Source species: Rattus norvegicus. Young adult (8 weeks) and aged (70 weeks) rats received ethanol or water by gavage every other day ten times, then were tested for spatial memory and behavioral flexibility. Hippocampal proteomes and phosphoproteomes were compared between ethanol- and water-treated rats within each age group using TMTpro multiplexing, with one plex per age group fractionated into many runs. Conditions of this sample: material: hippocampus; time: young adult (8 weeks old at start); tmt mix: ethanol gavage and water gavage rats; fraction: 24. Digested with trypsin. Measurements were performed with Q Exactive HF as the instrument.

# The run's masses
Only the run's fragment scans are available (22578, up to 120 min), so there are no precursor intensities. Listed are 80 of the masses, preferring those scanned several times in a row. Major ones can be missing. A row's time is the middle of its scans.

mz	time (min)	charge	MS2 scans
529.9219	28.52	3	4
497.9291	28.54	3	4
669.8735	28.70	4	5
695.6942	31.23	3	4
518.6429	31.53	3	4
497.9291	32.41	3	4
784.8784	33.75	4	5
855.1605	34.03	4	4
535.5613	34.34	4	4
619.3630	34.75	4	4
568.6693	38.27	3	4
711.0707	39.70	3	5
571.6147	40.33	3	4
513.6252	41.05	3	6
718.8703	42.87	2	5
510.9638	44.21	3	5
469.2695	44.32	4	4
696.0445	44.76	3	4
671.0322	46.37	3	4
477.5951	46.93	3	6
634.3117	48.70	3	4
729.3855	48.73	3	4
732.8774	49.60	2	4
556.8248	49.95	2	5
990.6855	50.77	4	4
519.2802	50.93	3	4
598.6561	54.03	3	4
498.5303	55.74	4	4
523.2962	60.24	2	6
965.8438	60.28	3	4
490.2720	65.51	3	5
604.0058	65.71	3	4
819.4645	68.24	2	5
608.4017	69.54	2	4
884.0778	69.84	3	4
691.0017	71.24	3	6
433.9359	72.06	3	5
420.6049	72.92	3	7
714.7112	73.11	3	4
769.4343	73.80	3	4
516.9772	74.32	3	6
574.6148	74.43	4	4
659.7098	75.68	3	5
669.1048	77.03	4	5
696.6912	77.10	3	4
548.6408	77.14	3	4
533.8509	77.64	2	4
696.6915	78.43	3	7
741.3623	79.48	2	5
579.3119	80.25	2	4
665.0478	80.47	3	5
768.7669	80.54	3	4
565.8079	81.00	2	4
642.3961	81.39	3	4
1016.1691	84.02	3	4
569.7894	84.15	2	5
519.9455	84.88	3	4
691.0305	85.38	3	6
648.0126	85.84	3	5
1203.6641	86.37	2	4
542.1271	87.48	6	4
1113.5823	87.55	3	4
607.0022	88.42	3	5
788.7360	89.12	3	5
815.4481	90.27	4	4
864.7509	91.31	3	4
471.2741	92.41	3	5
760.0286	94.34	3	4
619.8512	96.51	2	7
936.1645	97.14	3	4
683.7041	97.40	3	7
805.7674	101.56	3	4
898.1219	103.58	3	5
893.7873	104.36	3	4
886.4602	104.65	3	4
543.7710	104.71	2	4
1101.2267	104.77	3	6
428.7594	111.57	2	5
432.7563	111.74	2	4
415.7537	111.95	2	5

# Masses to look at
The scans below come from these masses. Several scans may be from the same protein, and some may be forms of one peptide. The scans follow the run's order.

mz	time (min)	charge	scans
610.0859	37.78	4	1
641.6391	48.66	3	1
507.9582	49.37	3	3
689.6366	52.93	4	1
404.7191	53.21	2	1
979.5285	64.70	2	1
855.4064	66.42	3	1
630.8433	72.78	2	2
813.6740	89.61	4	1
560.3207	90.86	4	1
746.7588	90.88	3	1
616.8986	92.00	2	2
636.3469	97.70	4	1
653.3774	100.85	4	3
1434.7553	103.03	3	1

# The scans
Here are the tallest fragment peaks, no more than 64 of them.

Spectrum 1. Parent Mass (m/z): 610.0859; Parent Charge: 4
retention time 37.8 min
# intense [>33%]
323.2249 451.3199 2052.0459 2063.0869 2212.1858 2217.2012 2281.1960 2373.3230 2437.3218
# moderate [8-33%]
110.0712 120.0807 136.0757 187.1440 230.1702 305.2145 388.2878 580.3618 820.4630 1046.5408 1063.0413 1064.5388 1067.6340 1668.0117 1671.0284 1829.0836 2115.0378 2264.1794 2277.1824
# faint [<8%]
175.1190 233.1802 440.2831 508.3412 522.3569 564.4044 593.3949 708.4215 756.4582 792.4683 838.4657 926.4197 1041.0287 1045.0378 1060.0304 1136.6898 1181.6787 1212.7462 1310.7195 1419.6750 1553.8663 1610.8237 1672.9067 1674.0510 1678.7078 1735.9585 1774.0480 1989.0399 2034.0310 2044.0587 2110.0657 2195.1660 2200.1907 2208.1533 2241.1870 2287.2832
Proposed sequence: [TMTpro]-FRPDM[Oxidation]EEEEAK[TMTpro]K[TMTpro]
ID confidence: probable
Explained peaks:
mz,ion
120.0807,Imm-F
305.2145,intact tag
451.3199,y1
792.4683,a4
820.4630,b4
1212.7462,y5
1419.6750,b9-CH4SO
1553.8663,y8-CH4SO
2437.3218,precursor

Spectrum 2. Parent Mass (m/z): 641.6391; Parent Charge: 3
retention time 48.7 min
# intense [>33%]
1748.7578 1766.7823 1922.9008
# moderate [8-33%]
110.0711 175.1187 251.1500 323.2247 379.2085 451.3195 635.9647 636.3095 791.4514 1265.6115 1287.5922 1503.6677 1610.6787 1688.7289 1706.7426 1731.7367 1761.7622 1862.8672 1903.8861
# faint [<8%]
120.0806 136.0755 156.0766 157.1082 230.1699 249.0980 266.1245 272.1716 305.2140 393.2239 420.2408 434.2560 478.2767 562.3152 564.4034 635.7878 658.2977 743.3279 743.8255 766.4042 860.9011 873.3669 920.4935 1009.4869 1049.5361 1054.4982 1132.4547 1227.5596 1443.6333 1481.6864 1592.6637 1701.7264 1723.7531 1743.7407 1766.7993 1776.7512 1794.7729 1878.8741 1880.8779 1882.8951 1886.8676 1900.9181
Proposed sequence: [TMTpro]-DTDSEEEIREAFR, carrying a sodium ion in place of a proton (+21.982 Da) at an undetermined site
ID confidence: probable
Explained peaks:
mz,ion
120.0806,Imm-F
157.1082,y1-H2O
175.1187,y1
305.2140,intact tag
393.2239,y3
420.2408,b1
635.7878,y10-NH3(2+)
635.9647,precursor-NH3(3+)
636.3095,b3
743.3279,y12-H2O(2+)
743.8255,y12-NH3(2+)
791.4514,y6
920.4935,y7
1054.4982,y8-NH3
1132.4547,b7
1287.5922,y10
1503.6677,y12
1922.9008,precursor

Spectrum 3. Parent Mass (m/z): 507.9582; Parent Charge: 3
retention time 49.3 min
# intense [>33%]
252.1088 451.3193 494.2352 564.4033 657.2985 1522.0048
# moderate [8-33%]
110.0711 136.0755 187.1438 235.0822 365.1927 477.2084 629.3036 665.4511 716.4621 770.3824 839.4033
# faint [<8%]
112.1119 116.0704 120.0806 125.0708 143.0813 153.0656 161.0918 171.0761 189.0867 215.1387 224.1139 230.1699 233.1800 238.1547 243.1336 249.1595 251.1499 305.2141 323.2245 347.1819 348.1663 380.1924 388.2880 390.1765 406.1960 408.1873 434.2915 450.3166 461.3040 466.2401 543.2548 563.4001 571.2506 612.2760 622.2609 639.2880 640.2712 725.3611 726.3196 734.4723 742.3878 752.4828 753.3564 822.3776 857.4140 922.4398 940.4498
Proposed sequence: NHLEYLSTLK[TMTpro]
ID confidence: confident
Explained peaks:
mz,ion
110.0711,Imm-H
136.0755,Imm-Y
161.0918,internal-ST-CO
171.0761,internal-ST-H2O
187.1438,internal-TL-CO
189.0867,internal-ST
215.1387,internal-TL
224.1139,a2
235.0822,b2-NH3
243.1336,internal-LE
251.1499,internal-HL
252.1088,b2
305.2141,intact tag
347.1819,b3-H2O
348.1663,b3-NH3
365.1927,b3
380.1924,internal-HLE
406.1960,internal-LEY
434.2915,y1-NH3
451.3193,y1
466.2401,a4
477.2084,b4-NH3
494.2352,b4
543.2548,internal-HLEY
564.4033,y2
629.3036,a5
639.2880,b5-H2O
640.2712,b5-NH3
657.2985,b5
665.4511,y3
734.4723,y4-H2O
742.3878,a6
752.4828,y4
753.3564,b6-NH3
770.3824,b6
839.4033,b7-H2O
857.4140,b7
940.4498,b8-H2O

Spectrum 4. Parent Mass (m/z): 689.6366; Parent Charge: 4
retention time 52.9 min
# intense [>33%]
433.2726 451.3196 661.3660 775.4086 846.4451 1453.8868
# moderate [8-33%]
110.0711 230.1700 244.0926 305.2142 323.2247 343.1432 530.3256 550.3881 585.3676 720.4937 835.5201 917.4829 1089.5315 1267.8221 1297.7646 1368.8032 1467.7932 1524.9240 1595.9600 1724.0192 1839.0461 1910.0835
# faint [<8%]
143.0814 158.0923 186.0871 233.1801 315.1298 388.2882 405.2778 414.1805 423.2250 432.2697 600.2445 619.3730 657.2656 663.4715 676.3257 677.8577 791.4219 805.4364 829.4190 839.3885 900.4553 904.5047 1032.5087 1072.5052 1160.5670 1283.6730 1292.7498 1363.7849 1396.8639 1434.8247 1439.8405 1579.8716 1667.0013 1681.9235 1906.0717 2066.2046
Proposed sequence: [TMTpro]-QPMNAADGAAAGEK[TMTpro]N[Deamidated]GLVK[TMTpro]
ID confidence: confident
Explained peaks:
mz,ion
143.0814,internal-AA
158.0923,internal-NA-CO
186.0871,internal-NA
244.0926,internal-ADG
305.2142,intact tag
315.1298,internal-AADG
343.1432,internal-PMN
405.2778,a1
414.1805,internal-PMNA
433.2726,b1
451.3196,y1
530.3256,b2
550.3881,y2
600.2445,internal-PMNAAD
619.3730,internal-GEK[TMTpro]
661.3660,b3
663.4715,y3
720.4937,y4
775.4086,b4
829.4190,b5-NH3
835.5201,y5
846.4451,b5
900.4553,b6-NH3
917.4829,b6
1032.5087,b7
1072.5052,b8-NH3
1089.5315,b8
1160.5670,b9
1267.8221,y6
1396.8639,y7
1453.8868,y8
1524.9240,y9
1595.9600,y10
1667.0013,y11
1724.0192,y12
1839.0461,y13
1910.0835,y14

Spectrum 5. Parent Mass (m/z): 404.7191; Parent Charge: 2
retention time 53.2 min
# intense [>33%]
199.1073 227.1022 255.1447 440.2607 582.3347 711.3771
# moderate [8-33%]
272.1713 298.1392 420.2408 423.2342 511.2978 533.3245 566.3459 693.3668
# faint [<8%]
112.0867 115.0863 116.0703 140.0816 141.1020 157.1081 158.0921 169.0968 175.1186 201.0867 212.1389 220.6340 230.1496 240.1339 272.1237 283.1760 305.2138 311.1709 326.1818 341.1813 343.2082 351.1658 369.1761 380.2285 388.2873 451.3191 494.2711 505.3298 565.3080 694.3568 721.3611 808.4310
Proposed sequence: AAPEPAPR
ID confidence: confident
Explained peaks:
mz,ion
112.0867,Imm-R-NH3
115.0863,a2
157.1081,y1-H2O
158.0921,y1-NH3
175.1186,y1
212.1389,a3
220.6340,y4(2+)
240.1339,b3
255.1447,y2-NH3
272.1713,y2
298.1392,internal-APE
326.1818,y3-NH3
341.1813,a4
343.2082,y3
351.1658,b4-H2O
369.1761,b4
423.2342,y4-NH3
440.2607,y4
808.4310,precursor

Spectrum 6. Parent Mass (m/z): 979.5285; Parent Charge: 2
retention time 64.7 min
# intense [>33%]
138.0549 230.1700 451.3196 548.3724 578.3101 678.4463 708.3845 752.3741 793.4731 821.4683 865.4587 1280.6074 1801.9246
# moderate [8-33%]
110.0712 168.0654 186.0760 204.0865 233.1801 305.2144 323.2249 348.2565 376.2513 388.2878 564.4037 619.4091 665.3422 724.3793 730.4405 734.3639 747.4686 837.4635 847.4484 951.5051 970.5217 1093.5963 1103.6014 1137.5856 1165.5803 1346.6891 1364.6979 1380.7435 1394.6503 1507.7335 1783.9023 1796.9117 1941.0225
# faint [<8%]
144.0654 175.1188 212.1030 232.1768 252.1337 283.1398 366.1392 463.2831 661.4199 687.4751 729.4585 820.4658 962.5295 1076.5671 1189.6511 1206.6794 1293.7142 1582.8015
Proposed sequence: [TMTpro]-ASDSSINWN[Deamidated]NLK[TMTpro]
ID confidence: confident
Explained peaks:
mz,ion
305.2144,intact tag
348.2565,a1
376.2513,b1
451.3196,y1
463.2831,b2
564.4037,y2
578.3101,b3
661.4199,y3-NH3
665.3422,b4
678.4463,y3
724.3793,a5
734.3639,b5-H2O
752.3741,b5
793.4731,y4
837.4635,a6
847.4484,b6-H2O
865.4587,b6
962.5295,y5-NH3
970.5217,precursor-H2O(2+)
1076.5671,y6-NH3
1093.5963,y6
1137.5856,a8
1165.5803,b8
1189.6511,y7-NH3
1206.6794,y7
1280.6074,b9
1293.7142,y8
1380.7435,y9
1394.6503,b10
1507.7335,b11
1582.8015,y11

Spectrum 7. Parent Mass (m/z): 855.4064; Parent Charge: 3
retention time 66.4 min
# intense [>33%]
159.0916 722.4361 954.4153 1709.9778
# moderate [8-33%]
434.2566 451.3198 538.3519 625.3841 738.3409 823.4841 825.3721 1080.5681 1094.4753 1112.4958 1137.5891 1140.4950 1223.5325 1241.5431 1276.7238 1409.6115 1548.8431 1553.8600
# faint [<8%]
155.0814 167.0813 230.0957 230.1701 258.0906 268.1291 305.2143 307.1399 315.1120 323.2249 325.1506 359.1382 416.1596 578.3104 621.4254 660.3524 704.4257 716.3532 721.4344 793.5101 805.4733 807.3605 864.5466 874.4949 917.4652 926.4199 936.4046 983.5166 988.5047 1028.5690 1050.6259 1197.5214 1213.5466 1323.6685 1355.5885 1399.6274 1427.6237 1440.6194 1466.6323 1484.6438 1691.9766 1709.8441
Proposed sequence: [TMTpro]-GSEC[Carbamidomethyl]SEWTWGPC[Carbamidomethyl]TPSSK[TMTpro]
ID confidence: confident
Explained peaks:
mz,ion
155.0814,internal-GP
159.0916,Imm-W
230.0957,internal-PC[Carbamidomethyl]-CO
258.0906,internal-PC[Carbamidomethyl]
305.2143,intact tag
315.1120,internal-GPC[Carbamidomethyl]
359.1382,internal-PC[Carbamidomethyl]T
416.1596,internal-GPC[Carbamidomethyl]T
451.3198,y1
538.3519,y2
578.3104,b3
625.3841,y3
704.4257,y4-H2O
722.4361,y4
738.3409,b4
805.4733,y5-H2O
807.3605,b5-H2O
823.4841,y5
825.3721,b5
926.4199,a6
936.4046,b6-H2O
954.4153,b6
983.5166,y6
1080.5681,y7
1112.4958,a7
1137.5891,y8
1140.4950,b7
1213.5466,a8
1223.5325,b8-H2O
1241.5431,b8
1323.6685,y9
1399.6274,a9
1409.6115,b9-H2O
1427.6237,b9
1466.6323,b10-H2O
1484.6438,b10

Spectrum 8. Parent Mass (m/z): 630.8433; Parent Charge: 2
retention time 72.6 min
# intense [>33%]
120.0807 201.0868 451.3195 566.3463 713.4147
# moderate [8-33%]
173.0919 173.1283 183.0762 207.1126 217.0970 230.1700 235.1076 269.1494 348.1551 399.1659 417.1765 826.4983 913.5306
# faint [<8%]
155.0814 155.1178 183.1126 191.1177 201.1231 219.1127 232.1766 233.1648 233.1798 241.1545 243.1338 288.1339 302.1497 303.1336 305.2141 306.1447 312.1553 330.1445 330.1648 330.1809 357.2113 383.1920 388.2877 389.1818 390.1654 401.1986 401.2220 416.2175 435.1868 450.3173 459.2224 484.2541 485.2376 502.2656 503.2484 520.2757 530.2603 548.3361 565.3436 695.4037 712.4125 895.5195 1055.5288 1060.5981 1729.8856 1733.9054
Proposed sequence: EAFSLFDK[TMTpro]
ID confidence: confident
Explained peaks:
mz,ion
120.0807,Imm-F
173.0919,a2
173.1283,internal-SL-CO
183.0762,b2-H2O
183.1126,internal-SL-H2O
191.1177,internal-AF-CO
201.0868,b2
201.1231,internal-SL
207.1126,internal-FS-CO
217.0970,internal-FS-H2O
219.1127,internal-AF
235.1076,internal-FS
288.1339,internal-AFS-H2O
305.2141,intact tag
306.1447,internal-AFS
330.1445,b3-H2O
348.1551,b3
417.1765,b4-H2O
435.1868,b4
451.3195,y1
530.2603,b5-H2O
548.3361,y2-H2O
566.3463,y2
695.4037,y3-H2O
713.4147,y3
826.4983,y4
895.5195,y5-H2O
913.5306,y5
1060.5981,y6

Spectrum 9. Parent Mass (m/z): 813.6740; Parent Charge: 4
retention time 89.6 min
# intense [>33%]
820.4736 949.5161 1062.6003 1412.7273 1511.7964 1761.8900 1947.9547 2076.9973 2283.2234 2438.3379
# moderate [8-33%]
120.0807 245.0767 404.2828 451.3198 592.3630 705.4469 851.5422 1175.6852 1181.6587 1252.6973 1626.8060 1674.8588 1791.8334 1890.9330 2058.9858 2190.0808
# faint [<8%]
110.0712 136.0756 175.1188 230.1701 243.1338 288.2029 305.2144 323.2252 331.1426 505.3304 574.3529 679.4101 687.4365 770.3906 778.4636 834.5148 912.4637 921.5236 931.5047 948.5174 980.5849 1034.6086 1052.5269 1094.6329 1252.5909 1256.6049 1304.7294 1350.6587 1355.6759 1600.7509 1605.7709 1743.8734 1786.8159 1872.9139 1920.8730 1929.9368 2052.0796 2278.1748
Proposed sequence: [TMTpro]-VTSLDELLEGESYVC[Carbamidomethyl]ASNEPFRK[TMTpro]
ID confidence: confident
Explained peaks:
mz,ion
120.0807,Imm-F
136.0756,Imm-Y
243.1338,internal-EL
245.0767,internal-DE
305.2144,intact tag
331.1426,internal-VC[Carbamidomethyl]A
404.2828,b1
451.3198,y1
505.3304,b2
574.3529,b3-H2O
592.3630,b3
687.4365,b4-H2O
705.4469,b4
820.4736,b5
834.5148,y4-NH3
851.5422,y4
921.5236,a6
931.5047,b6-H2O
949.5161,b6
980.5849,y5
1034.6086,a7
1062.6003,b7
1094.6329,y6
1175.6852,b8
1181.6587,y7
1252.6973,y8
1304.7294,b9
1412.7273,y9
1511.7964,y10
1674.8588,y11
1743.8734,y12-H2O
1761.8900,y12
1872.9139,y13-H2O
1890.9330,y13
1929.9368,y14-H2O
1947.9547,y14
2058.9858,y15-H2O
2076.9973,y15
2190.0808,y16

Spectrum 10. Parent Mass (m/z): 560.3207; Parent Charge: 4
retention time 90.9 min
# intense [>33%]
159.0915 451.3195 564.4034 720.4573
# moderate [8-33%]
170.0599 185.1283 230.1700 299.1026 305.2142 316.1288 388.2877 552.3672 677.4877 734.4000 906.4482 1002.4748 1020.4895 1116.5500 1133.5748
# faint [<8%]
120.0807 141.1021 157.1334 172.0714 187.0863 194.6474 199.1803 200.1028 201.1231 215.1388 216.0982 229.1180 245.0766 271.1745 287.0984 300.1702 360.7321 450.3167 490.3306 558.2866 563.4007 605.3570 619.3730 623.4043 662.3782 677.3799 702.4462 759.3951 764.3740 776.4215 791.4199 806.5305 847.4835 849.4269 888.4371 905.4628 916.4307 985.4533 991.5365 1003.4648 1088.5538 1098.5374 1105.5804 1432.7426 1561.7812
Proposed sequence: NGDGK[TMTpro]EDLIWEILK[TMTpro]
ID confidence: confident
Explained peaks:
mz,ion
159.0915,Imm-W
172.0714,b2
201.1231,internal-DL-CO
229.1180,internal-DL
245.0766,internal-ED
287.0984,b3
300.1702,internal-IW
305.2142,intact tag
316.1288,internal-WE
451.3195,y1
490.3306,internal-GK[TMTpro]
558.2866,b8-H2O(2+)
564.4034,y2
605.3570,internal-DGK[TMTpro]
619.3730,internal-GK[TMTpro]E
662.3782,internal-GDGK[TMTpro]
677.3799,internal-K[TMTpro]ED
677.4877,y3
734.4000,internal-DGK[TMTpro]E
759.3951,b5-NH3
776.4215,b5
806.5305,y4
888.4371,b6-NH3
905.4628,b6
1002.4748,b7-H2O
1003.4648,b7-NH3
1020.4895,b7
1105.5804,a8
1116.5500,b8-NH3
1133.5748,b8
1432.7426,b10
1561.7812,b11

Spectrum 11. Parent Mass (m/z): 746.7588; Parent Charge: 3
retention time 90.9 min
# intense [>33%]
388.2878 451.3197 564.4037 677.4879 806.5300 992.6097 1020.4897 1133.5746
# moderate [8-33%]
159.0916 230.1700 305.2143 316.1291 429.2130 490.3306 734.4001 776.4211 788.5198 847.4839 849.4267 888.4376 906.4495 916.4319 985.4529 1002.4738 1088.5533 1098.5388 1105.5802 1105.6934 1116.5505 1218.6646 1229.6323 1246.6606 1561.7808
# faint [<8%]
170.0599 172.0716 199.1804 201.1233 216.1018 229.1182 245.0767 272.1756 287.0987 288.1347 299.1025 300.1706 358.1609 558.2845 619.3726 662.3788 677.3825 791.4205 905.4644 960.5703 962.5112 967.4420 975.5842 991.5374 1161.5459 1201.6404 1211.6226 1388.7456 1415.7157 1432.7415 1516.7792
The same neutral mass as scan 10, in a different charge state and at about the same time. Recurring here: that scan's b7, b8, b10, b11, y1, y2, y3 and y4.
Proposed sequence: NGDGK[TMTpro]EDLIWEILK[TMTpro]
ID confidence: confident
Explained peaks:
mz,ion
159.0916,Imm-W
172.0716,b2
201.1233,internal-DL-CO
229.1182,internal-DL
245.0767,internal-ED
272.1756,internal-IW-CO
287.0987,b3
288.1347,internal-WE-CO
300.1706,internal-IW
305.2143,intact tag
316.1291,internal-WE
358.1609,internal-EDL
429.2130,internal-IWE
451.3197,y1
490.3306,internal-GK[TMTpro]
558.2845,b8-H2O(2+)
564.4037,y2
619.3726,internal-GK[TMTpro]E
662.3788,internal-GDGK[TMTpro]
677.3825,internal-K[TMTpro]ED
677.4879,y3
734.4001,internal-DGK[TMTpro]E
776.4211,b5
788.5198,y4-H2O
806.5300,y4
888.4376,b6-NH3
905.4644,b6
975.5842,y5-NH3
992.6097,y5
1002.4738,b7-H2O
1020.4897,b7
1105.5802,a8
1105.6934,y6
1116.5505,b8-NH3
1133.5746,b8
1218.6646,a9
1229.6323,b9-NH3
1246.6606,b9
1415.7157,b10-NH3
1432.7415,b10
1561.7808,b11

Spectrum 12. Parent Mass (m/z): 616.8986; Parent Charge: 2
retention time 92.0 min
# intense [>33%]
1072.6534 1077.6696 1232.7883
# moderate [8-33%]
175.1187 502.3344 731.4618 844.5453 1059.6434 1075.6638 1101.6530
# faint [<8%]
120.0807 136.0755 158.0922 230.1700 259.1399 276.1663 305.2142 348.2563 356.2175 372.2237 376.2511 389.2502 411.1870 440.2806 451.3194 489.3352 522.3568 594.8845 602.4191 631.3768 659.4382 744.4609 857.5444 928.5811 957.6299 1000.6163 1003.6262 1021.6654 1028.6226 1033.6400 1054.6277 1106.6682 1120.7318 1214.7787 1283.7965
Proposed sequence: [TMTpro]-ALLELLTR
ID confidence: probable
Explained peaks:
mz,ion
158.0922,y1-NH3
175.1187,y1
259.1399,y2-NH3
276.1663,y2
305.2142,intact tag
348.2563,a1
372.2237,y3-NH3
376.2511,b1
389.2502,y3
489.3352,b2
502.3344,y4
602.4191,b3
631.3768,y5
731.4618,b4
744.4609,y6
844.5453,b5
857.5444,y7
957.6299,b6
1232.7883,precursor

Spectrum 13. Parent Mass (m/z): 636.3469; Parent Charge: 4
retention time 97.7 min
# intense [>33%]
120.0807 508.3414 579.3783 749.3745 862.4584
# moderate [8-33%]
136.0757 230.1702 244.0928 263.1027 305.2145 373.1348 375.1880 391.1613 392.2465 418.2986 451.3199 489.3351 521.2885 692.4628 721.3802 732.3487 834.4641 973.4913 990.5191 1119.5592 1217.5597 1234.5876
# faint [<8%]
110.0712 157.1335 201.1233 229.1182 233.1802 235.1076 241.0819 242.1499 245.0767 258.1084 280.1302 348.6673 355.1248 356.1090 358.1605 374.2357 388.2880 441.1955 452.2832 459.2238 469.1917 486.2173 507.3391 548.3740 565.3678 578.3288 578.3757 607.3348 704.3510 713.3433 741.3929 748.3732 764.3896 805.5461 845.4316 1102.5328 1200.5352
Proposed sequence: [TMTpro]-SENNLQEDLFDQILAGK[TMTpro]
ID confidence: confident
Explained peaks:
mz,ion
120.0807,Imm-F
201.1233,internal-DL-CO
229.1182,internal-DL
235.1076,internal-FD-CO
242.1499,internal-LQ
244.0928,internal-EN
245.0767,internal-ED
258.1084,internal-QE
263.1027,internal-FD
305.2145,intact tag
355.1248,internal-QED-H2O
358.1605,internal-EDL
373.1348,internal-QED
391.1613,internal-FDQ
392.2465,b1
451.3199,y1
486.2173,internal-LQED
508.3414,y2
521.2885,b2
579.3783,y3
607.3348,a3
692.4628,y4
721.3802,a4
732.3487,b4-NH3
749.3745,b4
805.5461,y5
834.4641,a5
845.4316,b5-NH3
862.4584,b5
973.4913,b6-NH3
990.5191,b6
1102.5328,b7-NH3
1119.5592,b7
1217.5597,b8-NH3
1234.5876,b8

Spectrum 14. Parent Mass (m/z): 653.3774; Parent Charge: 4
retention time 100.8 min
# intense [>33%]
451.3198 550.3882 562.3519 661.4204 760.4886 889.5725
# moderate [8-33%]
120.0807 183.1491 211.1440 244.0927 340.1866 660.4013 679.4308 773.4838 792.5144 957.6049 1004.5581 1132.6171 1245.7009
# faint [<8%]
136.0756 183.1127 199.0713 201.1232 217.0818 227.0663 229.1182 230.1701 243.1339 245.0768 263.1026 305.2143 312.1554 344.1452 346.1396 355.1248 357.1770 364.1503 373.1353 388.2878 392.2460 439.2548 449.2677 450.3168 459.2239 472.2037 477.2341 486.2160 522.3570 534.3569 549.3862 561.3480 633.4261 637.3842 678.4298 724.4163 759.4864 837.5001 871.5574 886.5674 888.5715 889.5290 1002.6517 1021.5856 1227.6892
Proposed sequence: [TMTpro]-SGLVVEDQLFDTLPLEVK[TMTpro]
ID confidence: confident
Explained peaks:
mz,ion
120.0807,Imm-F
183.1491,internal-LP-CO
199.0713,internal-DT-H2O
201.1232,internal-VE-CO
211.1440,internal-LP
217.0818,internal-DT
227.0663,internal-ED-H2O
229.1182,internal-VE
243.1339,internal-LE
244.0927,internal-DQ
245.0768,internal-ED
263.1026,internal-FD
305.2143,intact tag
340.1866,internal-PLE
344.1452,internal-VED
346.1396,internal-FDT-H2O
355.1248,internal-EDQ-H2O
357.1770,internal-DQL
364.1503,internal-FDT
373.1353,internal-EDQ
392.2460,b1
439.2548,internal-PLEV
449.2677,b2
451.3198,y1
472.2037,internal-VEDQ
477.2341,internal-LFDT
486.2160,internal-EDQL
534.3569,a3
550.3882,y2
562.3519,b3
633.4261,a4
661.4204,b4
679.4308,y3
760.4886,b5
792.5144,y4
871.5574,y5-H2O
889.5290,b6
889.5725,y5
1002.6517,y6
1004.5581,b7
1132.6171,b8
1227.6892,b9-H2O
1245.7009,b9

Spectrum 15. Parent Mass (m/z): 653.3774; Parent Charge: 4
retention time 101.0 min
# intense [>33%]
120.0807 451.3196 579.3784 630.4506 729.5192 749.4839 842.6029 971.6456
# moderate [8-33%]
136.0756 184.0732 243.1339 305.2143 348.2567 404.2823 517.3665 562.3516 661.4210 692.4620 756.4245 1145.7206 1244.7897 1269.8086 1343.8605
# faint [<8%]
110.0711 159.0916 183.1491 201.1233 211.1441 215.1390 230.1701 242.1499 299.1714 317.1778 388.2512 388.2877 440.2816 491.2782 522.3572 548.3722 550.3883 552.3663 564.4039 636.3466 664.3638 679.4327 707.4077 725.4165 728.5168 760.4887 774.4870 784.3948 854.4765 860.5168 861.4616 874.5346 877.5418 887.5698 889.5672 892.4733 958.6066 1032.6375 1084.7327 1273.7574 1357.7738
Same precursor as scan 14 and at about the same time. The peaks in common include scan 14's b3, b4, b5, y1, y2, y3 and y5.
Proposed sequence: [TMTpro]-SGLVVEDQLFDTLPLEVK[TMTpro]
ID confidence: probable
Explained peaks:
mz,ion
120.0807,Imm-F
305.2143,intact tag
388.2512,y4-NH3(2+)
451.3196,y1
550.3883,y2
562.3516,b3
661.4210,b4
679.4327,y3
760.4887,b5
889.5672,y5

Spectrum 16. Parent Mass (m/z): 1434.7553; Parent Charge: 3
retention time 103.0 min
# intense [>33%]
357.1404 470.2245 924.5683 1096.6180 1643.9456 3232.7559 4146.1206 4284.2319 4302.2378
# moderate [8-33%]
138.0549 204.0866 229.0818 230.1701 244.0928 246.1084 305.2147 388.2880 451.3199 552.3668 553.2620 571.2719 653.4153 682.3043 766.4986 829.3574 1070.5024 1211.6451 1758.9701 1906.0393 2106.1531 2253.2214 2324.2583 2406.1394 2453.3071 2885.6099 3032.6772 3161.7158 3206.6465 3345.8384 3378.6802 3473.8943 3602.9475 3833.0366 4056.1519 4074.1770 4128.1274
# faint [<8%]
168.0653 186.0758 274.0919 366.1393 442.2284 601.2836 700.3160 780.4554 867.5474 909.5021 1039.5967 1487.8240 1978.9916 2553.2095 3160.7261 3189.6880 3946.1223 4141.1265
Proposed sequence: [Acetyl]-ADQLTEEQIAEFK[TMTpro]EAFSLFDK[TMTpro]DGDGTITTK[TMTpro]
ID confidence: confident
Explained peaks:
mz,ion
229.0818,b2
244.0928,internal-DQ
305.2147,intact tag
357.1404,b3
442.2284,a4
451.3199,y1
470.2245,b4
552.3668,y2
553.2620,b5-H2O
571.2719,b5
653.4153,y3
682.3043,b6-H2O
700.3160,b6
766.4986,y4
780.4554,internal-AEFK[TMTpro]
829.3574,b7
867.5474,y5
924.5683,y6
1039.5967,y7
1070.5024,b9
1096.6180,y8
1211.6451,y9
1643.9456,y10
1758.9701,y11
1906.0393,y12
1978.9916,b14
2106.1531,y14
2253.2214,y15
2324.2583,y16
2453.3071,y17
2885.6099,y18
3032.6772,y19
3161.7158,y20
3206.6465,b22
3232.7559,y21
3345.8384,y22
3378.6802,b24
3473.8943,y23
3602.9475,y24
3833.0366,y26
3946.1223,y27
4056.1519,y28-H2O
4074.1770,y28
4302.2378,precursor

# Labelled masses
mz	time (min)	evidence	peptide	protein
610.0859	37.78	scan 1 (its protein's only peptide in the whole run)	[TMTpro]-FRPDM[Oxidation]EEEEAK[TMTpro]K[TMTpro]	Psmb7 (rests on one peptide)
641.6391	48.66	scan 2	[TMTpro]-DTDSEEEIREAFR and a sodium ion in place of a proton (+21.982 Da), position not fixed by the fragments	Calm1 (or a close relative)
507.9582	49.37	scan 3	NHLEYLSTLK[TMTpro]	Slc3a2
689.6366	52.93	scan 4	[TMTpro]-QPMNAADGAAAGEK[TMTpro]N[Deamidated]GLVK[TMTpro]	Slc3a2
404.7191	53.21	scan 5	AAPEPAPR	Nrbp2
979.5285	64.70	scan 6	[TMTpro]-ASDSSINWN[Deamidated]NLK[TMTpro]	Signal recognition particle receptor subunit beta (Q7TP24)
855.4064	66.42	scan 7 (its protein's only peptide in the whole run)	[TMTpro]-GSEC[Carbamidomethyl]SEWTWGPC[Carbamidomethyl]TPSSK[TMTpro]	Mdk (rests on one peptide)
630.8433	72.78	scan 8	EAFSLFDK[TMTpro]	Calm1 (or a close relative)
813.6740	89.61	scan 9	[TMTpro]-VTSLDELLEGESYVC[Carbamidomethyl]ASNEPFRK[TMTpro]	Dclk2
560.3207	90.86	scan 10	NGDGK[TMTpro]EDLIWEILK[TMTpro]	Signal recognition particle receptor subunit beta (Q7TP24)
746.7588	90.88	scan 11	NGDGK[TMTpro]EDLIWEILK[TMTpro]	Signal recognition particle receptor subunit beta (Q7TP24)
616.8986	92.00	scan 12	[TMTpro]-ALLELLTR	-
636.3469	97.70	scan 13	[TMTpro]-SENNLQEDLFDQILAGK[TMTpro]	Dclk2
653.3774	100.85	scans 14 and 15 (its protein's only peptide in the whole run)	[TMTpro]-SGLVVEDQLFDTLPLEVK[TMTpro]	Lrrc8d (rests on one peptide)
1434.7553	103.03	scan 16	[Acetyl]-ADQLTEEQIAEFK[TMTpro]EAFSLFDK[TMTpro]DGDGTITTK[TMTpro]	Calm1

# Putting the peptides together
- Scans 2, 8 and 16: 3 peptides of Calmodulin-1 (Calm1, P0DP29). These scans cover residues 2-31 and 79-91 of its 149 residues. 2 of the peptides could also come from a close relative.
- Scans 3 and 4: 2 peptides of Amino acid transporter heavy chain SLC3A2 (Slc3a2, Q794F9). These scans cover residues 22-40 and 139-148 of its 527 residues.
- Scans 6, 10 and 11: 2 peptides of Signal recognition particle receptor subunit beta (Q7TP24). These scans cover residues 260-273 and 441-452 of its 980 residues.
- Scans 9 and 13: 2 peptides of Serine/threonine-protein kinase DCLK2 (Dclk2, Q5MPA9). These scans cover residues 132-154 and 608-624 of its 767 residues.